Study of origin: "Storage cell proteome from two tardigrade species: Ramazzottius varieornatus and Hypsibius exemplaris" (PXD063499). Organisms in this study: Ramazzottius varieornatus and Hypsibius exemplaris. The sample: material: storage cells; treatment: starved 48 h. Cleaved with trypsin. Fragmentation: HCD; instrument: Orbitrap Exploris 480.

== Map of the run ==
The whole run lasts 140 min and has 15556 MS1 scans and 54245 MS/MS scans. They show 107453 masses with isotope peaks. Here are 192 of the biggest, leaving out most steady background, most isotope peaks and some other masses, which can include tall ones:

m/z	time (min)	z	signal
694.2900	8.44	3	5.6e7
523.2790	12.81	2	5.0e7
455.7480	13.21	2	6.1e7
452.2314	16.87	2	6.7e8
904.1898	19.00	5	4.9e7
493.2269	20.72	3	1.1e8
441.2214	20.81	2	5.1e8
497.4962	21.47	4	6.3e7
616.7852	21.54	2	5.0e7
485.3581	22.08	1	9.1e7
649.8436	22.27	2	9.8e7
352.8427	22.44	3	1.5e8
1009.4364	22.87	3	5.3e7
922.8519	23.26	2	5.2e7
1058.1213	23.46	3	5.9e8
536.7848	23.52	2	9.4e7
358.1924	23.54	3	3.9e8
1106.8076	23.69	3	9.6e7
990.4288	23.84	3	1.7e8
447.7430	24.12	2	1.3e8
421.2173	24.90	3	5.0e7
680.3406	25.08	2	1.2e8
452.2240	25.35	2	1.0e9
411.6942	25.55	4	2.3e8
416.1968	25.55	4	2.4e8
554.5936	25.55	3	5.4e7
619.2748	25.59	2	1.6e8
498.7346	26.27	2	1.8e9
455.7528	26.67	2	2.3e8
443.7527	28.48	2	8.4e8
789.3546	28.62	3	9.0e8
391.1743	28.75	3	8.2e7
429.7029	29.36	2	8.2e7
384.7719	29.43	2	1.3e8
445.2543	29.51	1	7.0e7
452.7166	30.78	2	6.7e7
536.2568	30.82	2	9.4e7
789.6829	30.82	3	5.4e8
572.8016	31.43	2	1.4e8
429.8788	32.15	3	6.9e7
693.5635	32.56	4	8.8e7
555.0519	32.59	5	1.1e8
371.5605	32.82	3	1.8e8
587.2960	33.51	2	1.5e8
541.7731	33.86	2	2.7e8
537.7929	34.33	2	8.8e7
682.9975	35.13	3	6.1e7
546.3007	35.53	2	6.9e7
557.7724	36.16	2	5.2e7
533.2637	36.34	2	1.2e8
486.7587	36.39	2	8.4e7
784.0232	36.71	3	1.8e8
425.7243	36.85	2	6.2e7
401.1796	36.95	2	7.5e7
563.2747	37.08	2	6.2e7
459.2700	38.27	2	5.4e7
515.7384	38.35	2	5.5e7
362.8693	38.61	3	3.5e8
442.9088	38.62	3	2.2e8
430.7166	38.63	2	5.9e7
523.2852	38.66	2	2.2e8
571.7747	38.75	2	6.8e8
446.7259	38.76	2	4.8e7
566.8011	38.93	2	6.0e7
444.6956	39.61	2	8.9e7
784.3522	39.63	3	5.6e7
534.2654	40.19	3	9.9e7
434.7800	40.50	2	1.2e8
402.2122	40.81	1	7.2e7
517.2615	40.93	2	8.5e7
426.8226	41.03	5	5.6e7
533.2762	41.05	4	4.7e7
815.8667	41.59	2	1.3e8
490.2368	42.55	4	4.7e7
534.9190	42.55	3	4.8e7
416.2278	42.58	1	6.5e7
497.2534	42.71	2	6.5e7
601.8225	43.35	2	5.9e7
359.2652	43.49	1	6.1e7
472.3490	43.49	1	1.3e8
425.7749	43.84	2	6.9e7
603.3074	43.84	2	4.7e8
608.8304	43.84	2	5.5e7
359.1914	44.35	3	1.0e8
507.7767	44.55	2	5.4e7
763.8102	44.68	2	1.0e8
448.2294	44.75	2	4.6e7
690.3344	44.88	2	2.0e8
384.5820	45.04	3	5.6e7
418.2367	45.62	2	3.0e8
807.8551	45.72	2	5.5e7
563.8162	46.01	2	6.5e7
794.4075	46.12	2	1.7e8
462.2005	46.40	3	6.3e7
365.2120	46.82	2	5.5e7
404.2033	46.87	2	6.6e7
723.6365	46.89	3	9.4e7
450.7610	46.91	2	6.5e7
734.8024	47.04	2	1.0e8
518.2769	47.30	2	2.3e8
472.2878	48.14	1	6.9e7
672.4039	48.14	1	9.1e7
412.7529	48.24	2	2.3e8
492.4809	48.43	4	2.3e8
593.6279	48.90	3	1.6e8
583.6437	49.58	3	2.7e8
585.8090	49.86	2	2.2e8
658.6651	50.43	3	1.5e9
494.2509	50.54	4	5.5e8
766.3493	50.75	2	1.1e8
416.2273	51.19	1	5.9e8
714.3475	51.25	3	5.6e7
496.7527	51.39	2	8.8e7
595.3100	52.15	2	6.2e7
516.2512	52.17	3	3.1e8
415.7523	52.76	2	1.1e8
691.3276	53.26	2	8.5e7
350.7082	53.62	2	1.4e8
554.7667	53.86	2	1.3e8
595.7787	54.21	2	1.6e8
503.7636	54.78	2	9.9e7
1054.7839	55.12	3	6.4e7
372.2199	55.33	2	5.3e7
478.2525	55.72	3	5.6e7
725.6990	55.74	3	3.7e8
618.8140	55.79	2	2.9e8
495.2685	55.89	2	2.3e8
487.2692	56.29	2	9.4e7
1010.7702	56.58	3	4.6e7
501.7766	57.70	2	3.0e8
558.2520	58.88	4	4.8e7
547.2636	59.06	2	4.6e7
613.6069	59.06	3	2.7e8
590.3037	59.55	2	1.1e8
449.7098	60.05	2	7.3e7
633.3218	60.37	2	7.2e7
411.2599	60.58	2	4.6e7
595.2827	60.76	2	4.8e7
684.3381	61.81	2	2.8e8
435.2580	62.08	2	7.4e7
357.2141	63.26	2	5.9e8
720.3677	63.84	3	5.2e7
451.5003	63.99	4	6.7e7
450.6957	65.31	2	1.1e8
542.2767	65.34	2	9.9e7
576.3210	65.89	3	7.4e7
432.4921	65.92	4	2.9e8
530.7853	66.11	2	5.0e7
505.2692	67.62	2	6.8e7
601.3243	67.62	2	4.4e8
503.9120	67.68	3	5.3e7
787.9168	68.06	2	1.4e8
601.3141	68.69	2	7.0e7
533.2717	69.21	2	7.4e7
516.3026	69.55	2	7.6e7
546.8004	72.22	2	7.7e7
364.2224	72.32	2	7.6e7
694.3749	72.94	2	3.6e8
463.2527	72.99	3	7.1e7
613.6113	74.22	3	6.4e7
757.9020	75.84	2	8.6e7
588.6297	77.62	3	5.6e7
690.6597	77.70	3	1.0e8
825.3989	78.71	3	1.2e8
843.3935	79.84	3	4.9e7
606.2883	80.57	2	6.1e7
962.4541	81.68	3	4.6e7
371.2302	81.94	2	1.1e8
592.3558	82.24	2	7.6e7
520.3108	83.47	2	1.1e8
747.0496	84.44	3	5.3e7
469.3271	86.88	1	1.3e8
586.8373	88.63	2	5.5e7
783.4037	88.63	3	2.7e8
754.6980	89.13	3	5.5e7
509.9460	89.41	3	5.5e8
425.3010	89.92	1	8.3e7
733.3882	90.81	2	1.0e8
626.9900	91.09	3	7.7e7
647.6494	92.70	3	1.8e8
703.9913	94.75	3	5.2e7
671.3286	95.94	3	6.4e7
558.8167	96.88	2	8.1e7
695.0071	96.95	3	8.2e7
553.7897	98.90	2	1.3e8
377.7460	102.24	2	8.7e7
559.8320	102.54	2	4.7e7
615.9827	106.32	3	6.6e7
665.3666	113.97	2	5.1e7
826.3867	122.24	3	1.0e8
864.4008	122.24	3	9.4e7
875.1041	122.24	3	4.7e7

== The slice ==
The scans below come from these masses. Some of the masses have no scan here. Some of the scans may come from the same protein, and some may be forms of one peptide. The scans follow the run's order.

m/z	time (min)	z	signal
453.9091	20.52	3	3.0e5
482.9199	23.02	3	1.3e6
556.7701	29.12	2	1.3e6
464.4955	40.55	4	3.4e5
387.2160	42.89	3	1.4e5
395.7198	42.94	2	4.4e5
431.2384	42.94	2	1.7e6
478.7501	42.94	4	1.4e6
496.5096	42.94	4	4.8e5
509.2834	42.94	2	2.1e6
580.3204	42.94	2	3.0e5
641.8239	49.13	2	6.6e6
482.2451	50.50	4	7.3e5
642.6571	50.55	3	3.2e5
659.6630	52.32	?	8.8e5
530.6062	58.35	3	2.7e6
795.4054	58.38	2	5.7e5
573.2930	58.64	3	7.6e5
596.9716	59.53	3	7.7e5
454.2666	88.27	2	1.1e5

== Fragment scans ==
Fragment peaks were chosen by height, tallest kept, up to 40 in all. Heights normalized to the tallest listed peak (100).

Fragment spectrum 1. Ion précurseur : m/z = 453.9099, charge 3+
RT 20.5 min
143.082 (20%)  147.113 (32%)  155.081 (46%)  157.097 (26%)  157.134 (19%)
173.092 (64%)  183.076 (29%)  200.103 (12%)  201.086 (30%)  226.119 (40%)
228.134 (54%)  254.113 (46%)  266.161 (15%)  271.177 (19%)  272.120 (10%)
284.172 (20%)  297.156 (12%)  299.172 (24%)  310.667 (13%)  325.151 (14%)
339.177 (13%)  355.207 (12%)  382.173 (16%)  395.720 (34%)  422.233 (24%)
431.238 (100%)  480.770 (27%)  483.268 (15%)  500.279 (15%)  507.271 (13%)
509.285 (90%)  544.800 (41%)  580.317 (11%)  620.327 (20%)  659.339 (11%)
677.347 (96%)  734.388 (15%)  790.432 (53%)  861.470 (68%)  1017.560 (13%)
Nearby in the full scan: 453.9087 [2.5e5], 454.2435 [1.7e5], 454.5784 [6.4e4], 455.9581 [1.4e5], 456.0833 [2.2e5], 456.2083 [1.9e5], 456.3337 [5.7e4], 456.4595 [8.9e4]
Peak identities: y1 147.113, y2 284.172, y3 355.207, y4 483.268, y5 620.327, y5^2+ 310.667, y6 677.347, y6^2+ 339.177, y7 790.432, y7^2+ 395.720, y8 861.470, y8^2+ 431.238, y9^2+ 480.770, y10 1017.560, y10^2+ 509.285, y11^2+ 544.800, y12^2+ 580.317, b2 201.086, y2-18 266.161, b2-18 183.076, b3-18 254.113, b4-18 325.151, b5-18 382.173, a2 173.092, internal AA 143.082, internal GV 157.097, internal QA 200.103, internal AGV 228.134, internal AAGV 299.172
Proposed peptide: EAAAGVALGHQAHK
Conf.: 0.99
Protein: Glycine zipper domain-containing protein (RvY_10343-1, A0A1D1VCG1)

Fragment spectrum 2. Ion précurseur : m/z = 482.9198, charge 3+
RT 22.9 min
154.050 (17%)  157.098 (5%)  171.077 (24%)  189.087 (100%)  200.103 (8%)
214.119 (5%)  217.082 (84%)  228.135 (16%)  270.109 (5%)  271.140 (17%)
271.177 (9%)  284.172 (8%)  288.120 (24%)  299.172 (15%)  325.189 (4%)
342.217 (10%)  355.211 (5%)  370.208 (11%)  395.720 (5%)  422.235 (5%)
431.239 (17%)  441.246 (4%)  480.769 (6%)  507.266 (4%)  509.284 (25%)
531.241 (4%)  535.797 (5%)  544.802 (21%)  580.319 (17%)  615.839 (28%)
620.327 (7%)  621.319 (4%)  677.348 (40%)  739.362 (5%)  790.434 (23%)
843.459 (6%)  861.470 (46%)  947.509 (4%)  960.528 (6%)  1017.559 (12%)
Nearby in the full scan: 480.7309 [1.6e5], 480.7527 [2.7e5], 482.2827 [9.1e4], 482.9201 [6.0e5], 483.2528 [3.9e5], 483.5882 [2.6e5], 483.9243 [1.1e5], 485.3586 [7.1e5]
Against scan 1, this peptide measures about 87.03 Da heavier. Recurring here: that scan's y7^2+, y8, y8^2+, y9^2+, y10, y10^2+, y11^2+ and y12^2+. Moved by the same mass: scan 1's b2 to 288.120 (b3 here).
Peak identities: y2 284.172, y3 355.211, y5 620.327, y6 677.348, y7 790.434, y7^2+ 395.720, y8 861.470, y8^2+ 431.239, y9^2+ 480.769, y10 1017.559, y10^2+ 509.284, y11^2+ 544.802, y12^2+ 580.319, y13^2+ 615.839, b2 217.082, b3 288.120, b3-18 270.109, a2 189.087, internal GV 157.098, internal QA 200.103, internal AAA 214.119, internal AGV 228.135, internal AAAG 271.140, internal AAGV 299.172
Proposed peptide: SEAAAGVALGHQAHK
Conf.: 0.99
Protein: Glycine zipper domain-containing protein (RvY_10343-1, A0A1D1VCG1)

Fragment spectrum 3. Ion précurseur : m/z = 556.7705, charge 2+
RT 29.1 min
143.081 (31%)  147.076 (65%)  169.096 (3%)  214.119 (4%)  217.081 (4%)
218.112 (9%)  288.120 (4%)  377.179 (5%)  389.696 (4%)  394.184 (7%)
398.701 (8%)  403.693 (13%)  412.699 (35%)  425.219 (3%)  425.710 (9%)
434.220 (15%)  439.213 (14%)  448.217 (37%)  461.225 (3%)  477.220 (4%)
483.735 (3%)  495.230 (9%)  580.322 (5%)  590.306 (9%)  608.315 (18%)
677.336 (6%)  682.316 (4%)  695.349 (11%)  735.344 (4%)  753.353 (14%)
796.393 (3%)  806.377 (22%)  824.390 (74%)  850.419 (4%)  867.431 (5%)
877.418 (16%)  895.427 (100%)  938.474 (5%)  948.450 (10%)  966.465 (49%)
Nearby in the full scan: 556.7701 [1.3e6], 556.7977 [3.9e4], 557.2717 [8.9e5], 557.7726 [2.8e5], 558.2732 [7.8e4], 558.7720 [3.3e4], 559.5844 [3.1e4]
Peak identities: y2 147.076, y3 218.112, b2 143.081, b5 394.184, b6 495.230, b7 608.315, b8 695.349, b9 824.390, b9^2+ 412.699, b10 895.427, b10^2+ 448.217, b11 966.465, b11^2+ 483.735, b6-18 477.220, b7-18 590.306, b8-18 677.336, b9-18 806.377, b9-18^2+ 403.693, b10-18 877.418, b10-18^2+ 439.213, b11-18 948.450, a7 580.322, a9 796.393, a10 867.431, a11 938.474, internal AAA 214.119, internal SE 217.081, internal SEA 288.120
Proposed peptide: AAGGHTLSEAAAG
Conf.: 0.99
Protein: Glycine zipper domain-containing protein (RvY_10343-1, A0A1D1VCG1)

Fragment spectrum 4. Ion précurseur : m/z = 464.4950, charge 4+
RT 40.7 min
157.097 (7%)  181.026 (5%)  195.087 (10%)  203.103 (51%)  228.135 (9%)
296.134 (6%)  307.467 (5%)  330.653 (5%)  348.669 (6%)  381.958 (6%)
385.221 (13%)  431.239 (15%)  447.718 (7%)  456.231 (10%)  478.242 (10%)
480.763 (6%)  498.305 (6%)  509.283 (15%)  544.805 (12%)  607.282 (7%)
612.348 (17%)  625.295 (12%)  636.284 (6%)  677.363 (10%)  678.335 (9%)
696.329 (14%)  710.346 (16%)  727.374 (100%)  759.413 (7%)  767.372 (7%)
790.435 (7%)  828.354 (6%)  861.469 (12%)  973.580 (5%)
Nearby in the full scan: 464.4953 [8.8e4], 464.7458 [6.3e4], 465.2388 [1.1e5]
Relative to scan 2, this peptide measures about 408.21 Da heavier. Recurring here: that scan's y7, y8, y8^2+, y9^2+, y10^2+ and y11^2+. Moved by the same mass: that scan's b2 to 625.295 (b6 here), b3 to 696.329 (b7 here).
Peak identities: y7 790.435, y8 861.469, y8^2+ 431.239, y9^2+ 480.763, y10^2+ 509.283, y11^2+ 544.805, b2 195.087, b3 296.134, b6 625.295, b7 696.329, b7^2+ 348.669, b8 767.372, b5-18 478.242, b6-18 607.282, internal AGV 228.135
Proposed peptide: GHTLSEAAAGVALGHQAHK
Conf.: 0.99
Protein: Glycine zipper domain-containing protein (RvY_10343-1, A0A1D1VCG1)

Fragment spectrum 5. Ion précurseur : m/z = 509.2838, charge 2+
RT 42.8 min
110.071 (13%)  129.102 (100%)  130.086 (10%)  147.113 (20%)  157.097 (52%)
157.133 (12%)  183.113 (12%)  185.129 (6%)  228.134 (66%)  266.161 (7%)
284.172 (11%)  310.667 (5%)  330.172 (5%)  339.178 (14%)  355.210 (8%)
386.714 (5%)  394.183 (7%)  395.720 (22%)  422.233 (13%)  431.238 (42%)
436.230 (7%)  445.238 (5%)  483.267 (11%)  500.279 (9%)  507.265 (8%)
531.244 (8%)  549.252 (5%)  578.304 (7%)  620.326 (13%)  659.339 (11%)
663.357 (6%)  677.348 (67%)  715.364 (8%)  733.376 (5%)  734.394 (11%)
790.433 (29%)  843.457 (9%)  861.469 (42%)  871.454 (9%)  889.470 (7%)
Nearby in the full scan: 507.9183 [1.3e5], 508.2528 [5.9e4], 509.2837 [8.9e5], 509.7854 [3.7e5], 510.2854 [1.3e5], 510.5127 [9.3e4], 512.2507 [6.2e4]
Against scan 1, this peptide measures about 342.15 Da lighter. Recurring here: that scan's y5, y5^2+, y6, y6^2+, y7, y7^2+, y8 and y8^2+.
Peak identities: y1 147.113, y2 284.172, y3 355.210, y4 483.267, y5 620.326, y5^2+ 310.667, y6 677.348, y6^2+ 339.178, y7 790.433, y7^2+ 395.720, y8 861.469, y8^2+ 431.238, b2 157.097, b3 228.134, b7 663.357, b8 734.394, b9 871.454, b9^2+ 436.230, y1-17 130.086, y2-18 266.161, a2 129.102, a9 843.457, prec-18^2+ 500.279, internal AL-28 157.133, internal AL 185.129, internal GHQA 394.183, immonium H 110.071
Proposed peptide: GVALGHQAHK
Conf.: 0.99
Protein: Glycine zipper domain-containing protein (RvY_10343-1, A0A1D1VCG1)

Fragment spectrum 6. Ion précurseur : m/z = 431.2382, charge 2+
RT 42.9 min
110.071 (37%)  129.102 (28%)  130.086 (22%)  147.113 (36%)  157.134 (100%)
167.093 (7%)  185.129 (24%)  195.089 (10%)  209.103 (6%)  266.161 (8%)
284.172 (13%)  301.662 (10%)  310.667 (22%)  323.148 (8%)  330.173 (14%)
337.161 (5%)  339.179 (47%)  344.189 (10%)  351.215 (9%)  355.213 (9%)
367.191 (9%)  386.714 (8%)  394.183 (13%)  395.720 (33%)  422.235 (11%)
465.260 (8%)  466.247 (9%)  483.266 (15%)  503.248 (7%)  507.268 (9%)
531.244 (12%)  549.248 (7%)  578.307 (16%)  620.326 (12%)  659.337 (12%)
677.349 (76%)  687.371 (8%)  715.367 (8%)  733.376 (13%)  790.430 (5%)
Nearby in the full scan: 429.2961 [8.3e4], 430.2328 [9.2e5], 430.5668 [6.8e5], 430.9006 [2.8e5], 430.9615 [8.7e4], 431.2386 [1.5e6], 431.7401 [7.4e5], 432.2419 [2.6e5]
Relative to scan 5, this peptide measures about 156.09 Da lighter. The two peak together, so the shorter may have broken off the longer in the ion source. Recurring here: that scan's y3, y4, y5, y5^2+, y6, y6^2+, y7 and y7^2+. Moved by the same mass: that scan's b7 to 507.268 (b5 here), b8 to 578.307 (b6 here), b9 to 715.367 (b7 here).
Peak identities: y1 147.113, y2 284.172, y3 355.213, y4 483.266, y5 620.326, y5^2+ 310.667, y6 677.349, y6^2+ 339.179, y7 790.430, y7^2+ 395.720, b2 185.129, b5 507.268, b6 578.307, b7 715.367, y1-18 129.102, y1-17 130.086, y2-18 266.161, y4-18 465.260, a2 157.134, a7 687.371, prec-18^2+ 422.235, internal GH-28 167.093, internal GH 195.089, internal AH 209.103, internal GHQ 323.148, internal HQA 337.161, internal GHQA 394.183, immonium H 110.071
Proposed peptide: ALGHQAHK
Conf.: 0.99
Protein: Glycine zipper domain-containing protein (RvY_10343-1, A0A1D1VCG1)

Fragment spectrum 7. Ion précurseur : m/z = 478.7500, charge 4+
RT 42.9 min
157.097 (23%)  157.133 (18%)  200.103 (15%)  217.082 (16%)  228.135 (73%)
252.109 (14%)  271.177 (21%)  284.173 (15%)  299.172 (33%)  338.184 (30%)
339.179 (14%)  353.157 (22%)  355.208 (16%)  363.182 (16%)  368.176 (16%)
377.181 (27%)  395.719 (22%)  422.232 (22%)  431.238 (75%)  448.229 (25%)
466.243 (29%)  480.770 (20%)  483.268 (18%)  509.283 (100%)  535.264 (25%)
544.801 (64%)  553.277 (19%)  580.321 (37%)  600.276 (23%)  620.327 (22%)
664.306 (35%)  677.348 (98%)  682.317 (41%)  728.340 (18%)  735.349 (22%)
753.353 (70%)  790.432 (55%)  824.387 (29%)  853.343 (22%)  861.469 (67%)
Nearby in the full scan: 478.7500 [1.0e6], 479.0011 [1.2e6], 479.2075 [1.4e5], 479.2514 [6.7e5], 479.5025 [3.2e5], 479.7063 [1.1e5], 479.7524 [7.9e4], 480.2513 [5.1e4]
Compared with scan 4, the neutral mass is about 57.02 Da heavier. Shared peaks include scan 4's y7, y8, y8^2+, y9^2+, y10^2+ and y11^2+. Shifted by that mass, divided by the ion's charge: that scan's b2 to 252.109 (b3 here), b3 to 353.157 (b4 here), b6 to 682.317 (b7 here), b7 to 753.353 (b8 here), b7^2+ to 377.181 (b8^2+ here).
Peak identities: y2 284.173, y3 355.208, y4 483.268, y5 620.327, y6 677.348, y6^2+ 339.179, y7 790.432, y7^2+ 395.719, y8 861.469, y8^2+ 431.238, y9^2+ 480.770, y10^2+ 509.283, y11^2+ 544.801, y12^2+ 580.321, b3 252.109, b4 353.157, b5 466.243, b6 553.277, b7 682.317, b8 753.353, b8^2+ 377.181, b9 824.387, y3-17 338.184, b5-18 448.229, b6-18 535.264, b7-18 664.306, b8-18 735.349, b8-18^2+ 368.176, internal GV 157.097, internal QA 200.103, internal SE 217.082, internal AGV 228.135, internal AAGV 299.172
Proposed peptide: GGHTLSEAAAGVALGHQAHK
Conf.: 0.99
Protein: Glycine zipper domain-containing protein (RvY_10343-1, A0A1D1VCG1)

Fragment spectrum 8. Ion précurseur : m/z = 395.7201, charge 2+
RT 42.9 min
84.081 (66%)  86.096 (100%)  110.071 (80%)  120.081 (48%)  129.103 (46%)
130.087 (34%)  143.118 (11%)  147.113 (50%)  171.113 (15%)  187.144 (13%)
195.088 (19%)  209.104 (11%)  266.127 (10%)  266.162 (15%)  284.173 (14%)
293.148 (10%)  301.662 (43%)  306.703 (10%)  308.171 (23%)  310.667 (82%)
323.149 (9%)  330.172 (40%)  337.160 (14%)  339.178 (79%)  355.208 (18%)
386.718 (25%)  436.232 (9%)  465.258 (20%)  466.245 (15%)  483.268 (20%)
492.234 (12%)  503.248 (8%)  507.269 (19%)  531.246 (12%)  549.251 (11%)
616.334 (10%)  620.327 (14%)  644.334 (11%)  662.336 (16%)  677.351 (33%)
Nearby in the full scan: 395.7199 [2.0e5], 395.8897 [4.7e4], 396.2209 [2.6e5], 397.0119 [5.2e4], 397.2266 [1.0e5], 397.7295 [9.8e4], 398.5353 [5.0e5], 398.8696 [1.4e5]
Compared with scan 6, this peptide measures about 71.04 Da lighter. The two peak together, so the shorter may have broken off the longer in the ion source. Shared peaks include that scan's y1, y2, y3, y4, y5, y5^2+, y6 and y6^2+. Shifted by that mass: scan 6's b5 to 436.232 (b4 here), b6 to 507.269 (b5 here), b7 to 644.334 (b6 here).
Peak identities: y1 147.113, y2 284.173, y3 355.208, y4 483.268, y5 620.327, y5^2+ 310.667, y6 677.351, y6^2+ 339.178, b2 171.113, b3 308.171, b4 436.232, b5 507.269, b6 644.334, y1-18 129.103, y1-17 130.087, y2-18 266.162, y4-18 465.258, y4-17 466.245, a2 143.118, a6 616.334, prec-18^2+ 386.718, internal GH 195.088, internal AH 209.104, internal HQ 266.127, internal GHQ 323.149, internal HQA 337.160, immonium K-17 84.081, immonium L/I 86.096, immonium H 110.071
Proposed peptide: LGHQAHK
Conf.: 0.99
Protein: Glycine zipper domain-containing protein (RvY_10343-1, A0A1D1VCG1)

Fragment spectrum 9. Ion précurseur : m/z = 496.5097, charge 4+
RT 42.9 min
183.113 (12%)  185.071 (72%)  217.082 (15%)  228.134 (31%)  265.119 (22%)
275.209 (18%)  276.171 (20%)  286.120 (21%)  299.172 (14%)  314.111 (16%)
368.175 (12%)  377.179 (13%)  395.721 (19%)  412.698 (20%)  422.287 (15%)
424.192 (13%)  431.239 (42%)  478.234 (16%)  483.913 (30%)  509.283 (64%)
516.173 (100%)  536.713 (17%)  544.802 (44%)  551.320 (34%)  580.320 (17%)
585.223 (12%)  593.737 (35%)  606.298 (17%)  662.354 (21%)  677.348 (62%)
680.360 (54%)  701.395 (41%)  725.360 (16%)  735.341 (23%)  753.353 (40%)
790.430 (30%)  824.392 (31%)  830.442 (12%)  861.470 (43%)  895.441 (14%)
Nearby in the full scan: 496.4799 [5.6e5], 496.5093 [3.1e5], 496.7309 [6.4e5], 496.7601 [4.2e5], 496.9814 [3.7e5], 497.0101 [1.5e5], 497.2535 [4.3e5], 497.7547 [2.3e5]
Compared with scan 7, this peptide measures about 71.04 Da heavier. The two peak together, so the shorter may have broken off the longer in the ion source. Recurring here: scan 7's y6, y7, y7^2+, y8, y8^2+, y10^2+, y11^2+ and y12^2+. Moved by the same mass, divided by the ion's charge: that scan's b4 to 424.192 (b5 here), b7 to 753.353 (b8 here), b8 to 824.392 (b9 here), b8^2+ to 412.698 (b9^2+ here).
Peak identities: y6 677.348, y7 790.430, y7^2+ 395.721, y8 861.470, y8^2+ 431.239, y10^2+ 509.283, y11^2+ 544.802, y12^2+ 580.320, y14^2+ 680.360, b5 424.192, b8 753.353, b8^2+ 377.179, b9 824.392, b9^2+ 412.698, b7-18 606.298, b8-18 735.341, b8-18^2+ 368.175, a8 725.360, internal SE 217.082, internal AGV 228.134, internal AAGV 299.172
Proposed peptide: AGGHTLSEAAAGVALGHQAHK
Conf.: 0.90
Protein: Glycine zipper domain-containing protein (RvY_10343-1, A0A1D1VCG1)

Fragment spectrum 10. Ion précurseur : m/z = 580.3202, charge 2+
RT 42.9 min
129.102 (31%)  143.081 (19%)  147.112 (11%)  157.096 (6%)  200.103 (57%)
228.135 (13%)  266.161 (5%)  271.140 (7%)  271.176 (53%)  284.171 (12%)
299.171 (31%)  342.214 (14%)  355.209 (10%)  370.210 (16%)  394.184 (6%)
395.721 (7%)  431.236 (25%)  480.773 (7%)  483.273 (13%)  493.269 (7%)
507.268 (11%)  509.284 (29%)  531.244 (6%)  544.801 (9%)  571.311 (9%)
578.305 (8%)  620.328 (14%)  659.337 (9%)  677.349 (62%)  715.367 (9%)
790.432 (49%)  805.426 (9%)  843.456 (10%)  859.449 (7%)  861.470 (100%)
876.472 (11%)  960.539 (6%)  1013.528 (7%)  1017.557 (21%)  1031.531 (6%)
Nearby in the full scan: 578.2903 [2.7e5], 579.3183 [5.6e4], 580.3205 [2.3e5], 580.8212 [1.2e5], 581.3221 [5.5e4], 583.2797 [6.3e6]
Compared with scan 5, the neutral mass is about 142.07 Da heavier. The two peak together, so the shorter may have broken off the longer in the ion source. The peaks in common include that scan's y3, y4, y5, y6, y7, y7^2+, y8 and y8^2+. Moved by the same mass: that scan's b2 to 299.171 (b4 here), b3 to 370.210 (b5 here), b7 to 805.426 (b9 here), b8 to 876.472 (b10 here), b9 to 1013.528 (b11 here).
Peak identities: y1 147.112, y2 284.171, y3 355.209, y4 483.273, y5 620.328, y6 677.349, y7 790.432, y7^2+ 395.721, y8 861.470, y8^2+ 431.236, y9 960.539, y9^2+ 480.773, y10 1017.557, y10^2+ 509.284, y11^2+ 544.801, b2 143.081, b3 200.103, b4 299.171, b5 370.210, b9 805.426, b10 876.472, b11 1013.528, b11^2+ 507.268, y1-18 129.102, y2-18 266.161, b10-17 859.449, a4 271.176, a5 342.214, prec-18^2+ 571.311, internal GV 157.096, internal AGV 228.135, internal GHQA 394.184
Proposed peptide: AAGVALGHQAHK
Conf.: 0.99
Protein: Glycine zipper domain-containing protein (RvY_10343-1, A0A1D1VCG1)

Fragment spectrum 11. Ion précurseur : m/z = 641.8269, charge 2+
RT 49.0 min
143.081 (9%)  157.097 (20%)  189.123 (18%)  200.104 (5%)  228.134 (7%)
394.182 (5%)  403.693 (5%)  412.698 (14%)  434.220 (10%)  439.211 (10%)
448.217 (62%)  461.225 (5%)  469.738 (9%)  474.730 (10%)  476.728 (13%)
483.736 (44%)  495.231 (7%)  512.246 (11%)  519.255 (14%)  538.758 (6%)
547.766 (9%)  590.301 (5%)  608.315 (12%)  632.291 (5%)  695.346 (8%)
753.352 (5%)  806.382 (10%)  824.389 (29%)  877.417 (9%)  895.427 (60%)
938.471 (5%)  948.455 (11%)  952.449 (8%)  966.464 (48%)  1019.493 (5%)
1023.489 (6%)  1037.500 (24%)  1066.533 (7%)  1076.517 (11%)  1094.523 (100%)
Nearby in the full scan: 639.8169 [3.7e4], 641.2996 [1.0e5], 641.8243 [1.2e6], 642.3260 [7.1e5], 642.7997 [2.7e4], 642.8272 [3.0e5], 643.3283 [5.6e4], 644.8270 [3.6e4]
Relative to scan 3, this peptide measures about 170.11 Da heavier. Recurring here: that scan's b7, b8, b9, b9^2+, b10, b10^2+, b11 and b11^2+.
Peak identities: y2 189.123, b2 143.081, b3 200.104, b5 394.182, b6 495.231, b7 608.315, b8 695.346, b9 824.389, b9^2+ 412.698, b10 895.427, b10^2+ 448.217, b11 966.464, b11^2+ 483.736, b12 1037.500, b12^2+ 519.255, b13 1094.523, b13^2+ 547.766, y3-18 228.134, b7-18 590.301, b9-18 806.382, b9-18^2+ 403.693, b10-18 877.417, b10-18^2+ 439.211, b11-18 948.455, b11-18^2+ 474.730, b12-18 1019.493, b13-18 1076.517, b13-18^2+ 538.758, a11 938.471, a13 1066.533, internal GV 157.097
Proposed peptide: AAGGHTLSEAAAGVA
Conf.: 0.90
Protein: Glycine zipper domain-containing protein (RvY_10343-1, A0A1D1VCG1)

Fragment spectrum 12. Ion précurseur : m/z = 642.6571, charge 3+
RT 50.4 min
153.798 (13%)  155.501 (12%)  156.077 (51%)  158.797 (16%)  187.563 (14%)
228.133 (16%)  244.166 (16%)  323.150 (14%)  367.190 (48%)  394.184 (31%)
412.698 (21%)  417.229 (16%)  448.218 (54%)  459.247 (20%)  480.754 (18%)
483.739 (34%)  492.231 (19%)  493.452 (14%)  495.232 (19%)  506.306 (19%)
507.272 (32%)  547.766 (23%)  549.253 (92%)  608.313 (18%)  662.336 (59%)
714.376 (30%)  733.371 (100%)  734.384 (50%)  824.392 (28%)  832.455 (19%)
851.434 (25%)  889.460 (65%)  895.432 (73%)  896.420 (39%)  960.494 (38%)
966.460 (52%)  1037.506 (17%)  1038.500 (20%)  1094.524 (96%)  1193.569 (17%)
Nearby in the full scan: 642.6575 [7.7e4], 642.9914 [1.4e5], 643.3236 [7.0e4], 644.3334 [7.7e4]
Compared with scan 11, this peptide measures about 643.31 Da heavier. The peaks in common include scan 11's b9^2+, b10, b10^2+, b11, b11^2+, b12, b13 and b13^2+.
Peak identities: y1 156.077, y4 492.231, y5 549.253, y6 662.336, y7 733.371, y7^2+ 367.190, y9 889.460, y10 960.494, y10^2+ 480.754, b5 394.184, b6 495.232, b7 608.313, b9 824.392, b9^2+ 412.698, b10 895.432, b10^2+ 448.218, b11 966.460, b11^2+ 483.739, b12 1037.506, b13 1094.524, b13^2+ 547.766, internal AGV 228.133, b12 isotope 1038.500
Proposed peptide: AAGGHTLSEAAAGVALGHQAH
Conf.: 0.99
Protein: Glycine zipper domain-containing protein (RvY_10343-1, A0A1D1VCG1)

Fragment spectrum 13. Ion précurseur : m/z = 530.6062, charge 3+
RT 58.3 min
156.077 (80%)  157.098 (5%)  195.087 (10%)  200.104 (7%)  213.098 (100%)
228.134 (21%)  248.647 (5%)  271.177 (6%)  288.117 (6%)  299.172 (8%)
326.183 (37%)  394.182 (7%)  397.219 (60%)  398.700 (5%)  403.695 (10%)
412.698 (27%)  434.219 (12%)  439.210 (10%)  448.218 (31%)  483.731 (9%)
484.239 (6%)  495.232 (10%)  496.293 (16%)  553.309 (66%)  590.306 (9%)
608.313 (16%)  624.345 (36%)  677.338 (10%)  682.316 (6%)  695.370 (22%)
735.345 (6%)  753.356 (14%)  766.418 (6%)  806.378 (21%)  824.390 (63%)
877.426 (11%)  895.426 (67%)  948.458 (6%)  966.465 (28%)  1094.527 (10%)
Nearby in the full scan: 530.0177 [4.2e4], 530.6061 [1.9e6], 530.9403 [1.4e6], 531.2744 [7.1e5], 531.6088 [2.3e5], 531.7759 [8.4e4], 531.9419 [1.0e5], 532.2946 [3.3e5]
Relative to scan 11, this peptide measures about 307.16 Da heavier. Shared peaks include that scan's b7, b9, b9^2+, b10, b10^2+, b11, b11^2+ and b13. Moved by the same mass: that scan's y2 to 496.293 (y5 here).
Peak identities: y1 156.077, y2 213.098, y3 326.183, y4 397.219, y5 496.293, y5^2+ 248.647, y6 553.309, y7 624.345, y9 766.418, b3 200.104, b5 394.182, b6 495.232, b7 608.313, b9 824.390, b9^2+ 412.698, b10 895.426, b10^2+ 448.218, b11 966.465, b11^2+ 483.731, b13 1094.527, y2-18 195.087, b7-18 590.306, b8-18 677.338, b9-18 806.378, b9-18^2+ 403.695, b10-18 877.426, b10-18^2+ 439.210, b11-18 948.458, internal GV 157.098, internal AGV 228.134, internal SEA 288.117, internal AAGV 299.172
Proposed peptide: AAGGHTLSEAAAGVALGH
Conf.: 0.99
Protein: Glycine zipper domain-containing protein (RvY_10343-1, A0A1D1VCG1)

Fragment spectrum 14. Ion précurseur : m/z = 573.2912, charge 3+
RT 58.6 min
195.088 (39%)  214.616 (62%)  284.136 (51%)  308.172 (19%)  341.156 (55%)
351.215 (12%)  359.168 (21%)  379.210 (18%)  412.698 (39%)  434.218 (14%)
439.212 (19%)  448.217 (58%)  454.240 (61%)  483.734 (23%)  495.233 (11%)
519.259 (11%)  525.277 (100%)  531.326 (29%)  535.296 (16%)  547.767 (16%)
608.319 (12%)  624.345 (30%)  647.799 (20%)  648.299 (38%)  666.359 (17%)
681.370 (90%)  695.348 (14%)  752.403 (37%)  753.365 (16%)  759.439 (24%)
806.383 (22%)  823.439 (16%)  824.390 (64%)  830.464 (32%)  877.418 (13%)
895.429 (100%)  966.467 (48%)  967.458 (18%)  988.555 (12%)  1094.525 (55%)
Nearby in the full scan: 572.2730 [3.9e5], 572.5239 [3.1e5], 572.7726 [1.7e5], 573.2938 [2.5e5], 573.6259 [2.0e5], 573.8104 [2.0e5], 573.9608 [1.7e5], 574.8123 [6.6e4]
Relative to scan 13, this peptide measures about 128.06 Da heavier. The peaks in common include scan 13's b7, b9, b9^2+, b10, b10^2+, b11, b11^2+ and b13. Moved by the same mass: that scan's y1 to 284.136 (y2 here), y2 to 341.156 (y3 here), y3 to 454.240 (y4 here), y4 to 525.277 (y5 here), y5 to 624.345 (y6 here).
Peak identities: y2 284.136, y3 341.156, y4 454.240, y5 525.277, y6 624.345, y7 681.370, y8 752.403, y9 823.439, b6 495.233, b7 608.319, b8 695.348, b9 824.390, b9^2+ 412.698, b10 895.429, b10^2+ 448.217, b11 966.467, b11^2+ 483.734, b12^2+ 519.259, b13 1094.525, b13^2+ 547.767, b9-18 806.383, b10-18 877.418, b10-18^2+ 439.212, internal GH 195.088, internal LGH 308.172, internal ALGH 379.210
Proposed peptide: AAGGHTLSEAAAGVALGHQ
Conf.: 0.99
Protein: Glycine zipper domain-containing protein (RvY_10343-1, A0A1D1VCG1)

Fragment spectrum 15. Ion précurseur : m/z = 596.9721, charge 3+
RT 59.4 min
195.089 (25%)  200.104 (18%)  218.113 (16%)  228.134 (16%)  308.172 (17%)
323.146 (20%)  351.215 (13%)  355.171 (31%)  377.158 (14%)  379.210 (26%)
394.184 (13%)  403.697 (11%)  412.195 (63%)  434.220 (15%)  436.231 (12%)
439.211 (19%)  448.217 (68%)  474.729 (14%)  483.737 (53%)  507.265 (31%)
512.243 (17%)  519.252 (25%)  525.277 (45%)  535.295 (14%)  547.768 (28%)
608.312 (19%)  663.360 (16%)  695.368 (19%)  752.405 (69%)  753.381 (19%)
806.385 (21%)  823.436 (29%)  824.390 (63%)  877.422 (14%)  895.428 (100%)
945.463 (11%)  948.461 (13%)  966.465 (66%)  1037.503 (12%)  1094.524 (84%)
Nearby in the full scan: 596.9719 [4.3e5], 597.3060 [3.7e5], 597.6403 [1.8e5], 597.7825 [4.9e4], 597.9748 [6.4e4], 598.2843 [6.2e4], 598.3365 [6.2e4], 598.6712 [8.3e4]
Compared with scan 14, this peptide measures about 71.04 Da heavier. The peaks in common include scan 14's b9, b10, b10^2+, b11, b11^2+, b12^2+, b13 and b13^2+. Moved by the same mass: that scan's y2 to 355.171 (y3 here), y3 to 412.195 (y4 here), y4 to 525.277 (y5 here), y7 to 752.405 (y8 here), y8 to 823.436 (y9 here).
Peak identities: y2 218.113, y3 355.171, y4 412.195, y5 525.277, y8 752.405, y9 823.436, b3 200.104, b5 394.184, b7 608.312, b9 824.390, b10 895.428, b10^2+ 448.217, b11 966.465, b11^2+ 483.737, b12 1037.503, b12^2+ 519.252, b13 1094.524, b13^2+ 547.768, b9-18 806.385, b9-18^2+ 403.697, b10-18 877.422, b10-18^2+ 439.211, b11-18 948.461, b11-18^2+ 474.729, internal GH 195.089, internal AGV 228.134, internal LGH 308.172, internal GHQ 323.146, internal ALGH 379.210, internal LGHQ 436.231
Proposed peptide: AAGGHTLSEAAAGVALGHQA
Conf.: 0.98
Protein: Glycine zipper domain-containing protein (RvY_10343-1, A0A1D1VCG1)

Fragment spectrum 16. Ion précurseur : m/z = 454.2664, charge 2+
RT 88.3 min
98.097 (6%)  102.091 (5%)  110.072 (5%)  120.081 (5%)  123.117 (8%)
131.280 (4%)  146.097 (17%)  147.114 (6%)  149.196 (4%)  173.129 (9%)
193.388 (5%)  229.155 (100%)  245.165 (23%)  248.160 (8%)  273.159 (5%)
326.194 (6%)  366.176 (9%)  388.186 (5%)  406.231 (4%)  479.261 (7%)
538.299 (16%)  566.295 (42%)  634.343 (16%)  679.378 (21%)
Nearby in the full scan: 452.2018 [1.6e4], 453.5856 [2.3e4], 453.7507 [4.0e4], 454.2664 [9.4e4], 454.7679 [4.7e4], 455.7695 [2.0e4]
Peak identities: y2 229.155, b5 566.295, b6 679.378, a2 173.129, a5 538.299, internal IDH 366.176, internal IDHL 479.261, immonium H 110.072
Proposed peptide: SIDHLIPI
Conf.: 0.30
Protein: arginine kinase (RvY_09321-1, A0A1D1VB55), if the peptide is right

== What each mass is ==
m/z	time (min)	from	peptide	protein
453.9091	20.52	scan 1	EAAAGVALGHQAHK	Glycine zipper domain-containing protein (A0A1D1VCG1)
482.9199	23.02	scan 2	SEAAAGVALGHQAHK	Glycine zipper domain-containing protein (A0A1D1VCG1)
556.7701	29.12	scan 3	AAGGHTLSEAAAG	Glycine zipper domain-containing protein (A0A1D1VCG1)
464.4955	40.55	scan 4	GHTLSEAAAGVALGHQAHK	Glycine zipper domain-containing protein (A0A1D1VCG1)
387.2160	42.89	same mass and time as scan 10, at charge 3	AAGVALGHQAHK	Glycine zipper domain-containing protein (A0A1D1VCG1)
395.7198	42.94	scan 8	LGHQAHK	Glycine zipper domain-containing protein (A0A1D1VCG1)
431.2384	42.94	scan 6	ALGHQAHK	Glycine zipper domain-containing protein (A0A1D1VCG1)
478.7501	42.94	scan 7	GGHTLSEAAAGVALGHQAHK	Glycine zipper domain-containing protein (A0A1D1VCG1)
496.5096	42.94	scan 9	AGGHTLSEAAAGVALGHQAHK	Glycine zipper domain-containing protein (A0A1D1VCG1)
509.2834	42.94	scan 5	GVALGHQAHK	Glycine zipper domain-containing protein (A0A1D1VCG1)
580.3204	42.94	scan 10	AAGVALGHQAHK	Glycine zipper domain-containing protein (A0A1D1VCG1)
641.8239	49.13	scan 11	AAGGHTLSEAAAGVA	Glycine zipper domain-containing protein (A0A1D1VCG1)
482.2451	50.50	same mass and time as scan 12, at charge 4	AAGGHTLSEAAAGVALGHQAH	Glycine zipper domain-containing protein (A0A1D1VCG1)
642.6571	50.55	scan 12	AAGGHTLSEAAAGVALGHQAH	Glycine zipper domain-containing protein (A0A1D1VCG1)
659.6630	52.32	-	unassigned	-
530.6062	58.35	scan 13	AAGGHTLSEAAAGVALGH	Glycine zipper domain-containing protein (A0A1D1VCG1)
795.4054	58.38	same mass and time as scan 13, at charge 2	AAGGHTLSEAAAGVALGH	Glycine zipper domain-containing protein (A0A1D1VCG1)
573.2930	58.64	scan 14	AAGGHTLSEAAAGVALGHQ	Glycine zipper domain-containing protein (A0A1D1VCG1)
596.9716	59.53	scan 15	AAGGHTLSEAAAGVALGHQA	Glycine zipper domain-containing protein (A0A1D1VCG1)
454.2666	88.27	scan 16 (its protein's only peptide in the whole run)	SIDHLIPI (only a guess)	arginine kinase (A0A1D1VB55), if the peptide is right (rests on one peptide)

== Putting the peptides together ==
- Scans 1, 2, 3, 4, 5, 6, 7, 8, 9, 10, 11, 12, 13, 14 and 15: 15 peptides of Glycine zipper domain-containing protein (RvY_10343-1, A0A1D1VCG1). These scans cover residues 118-139 of its 198 residues.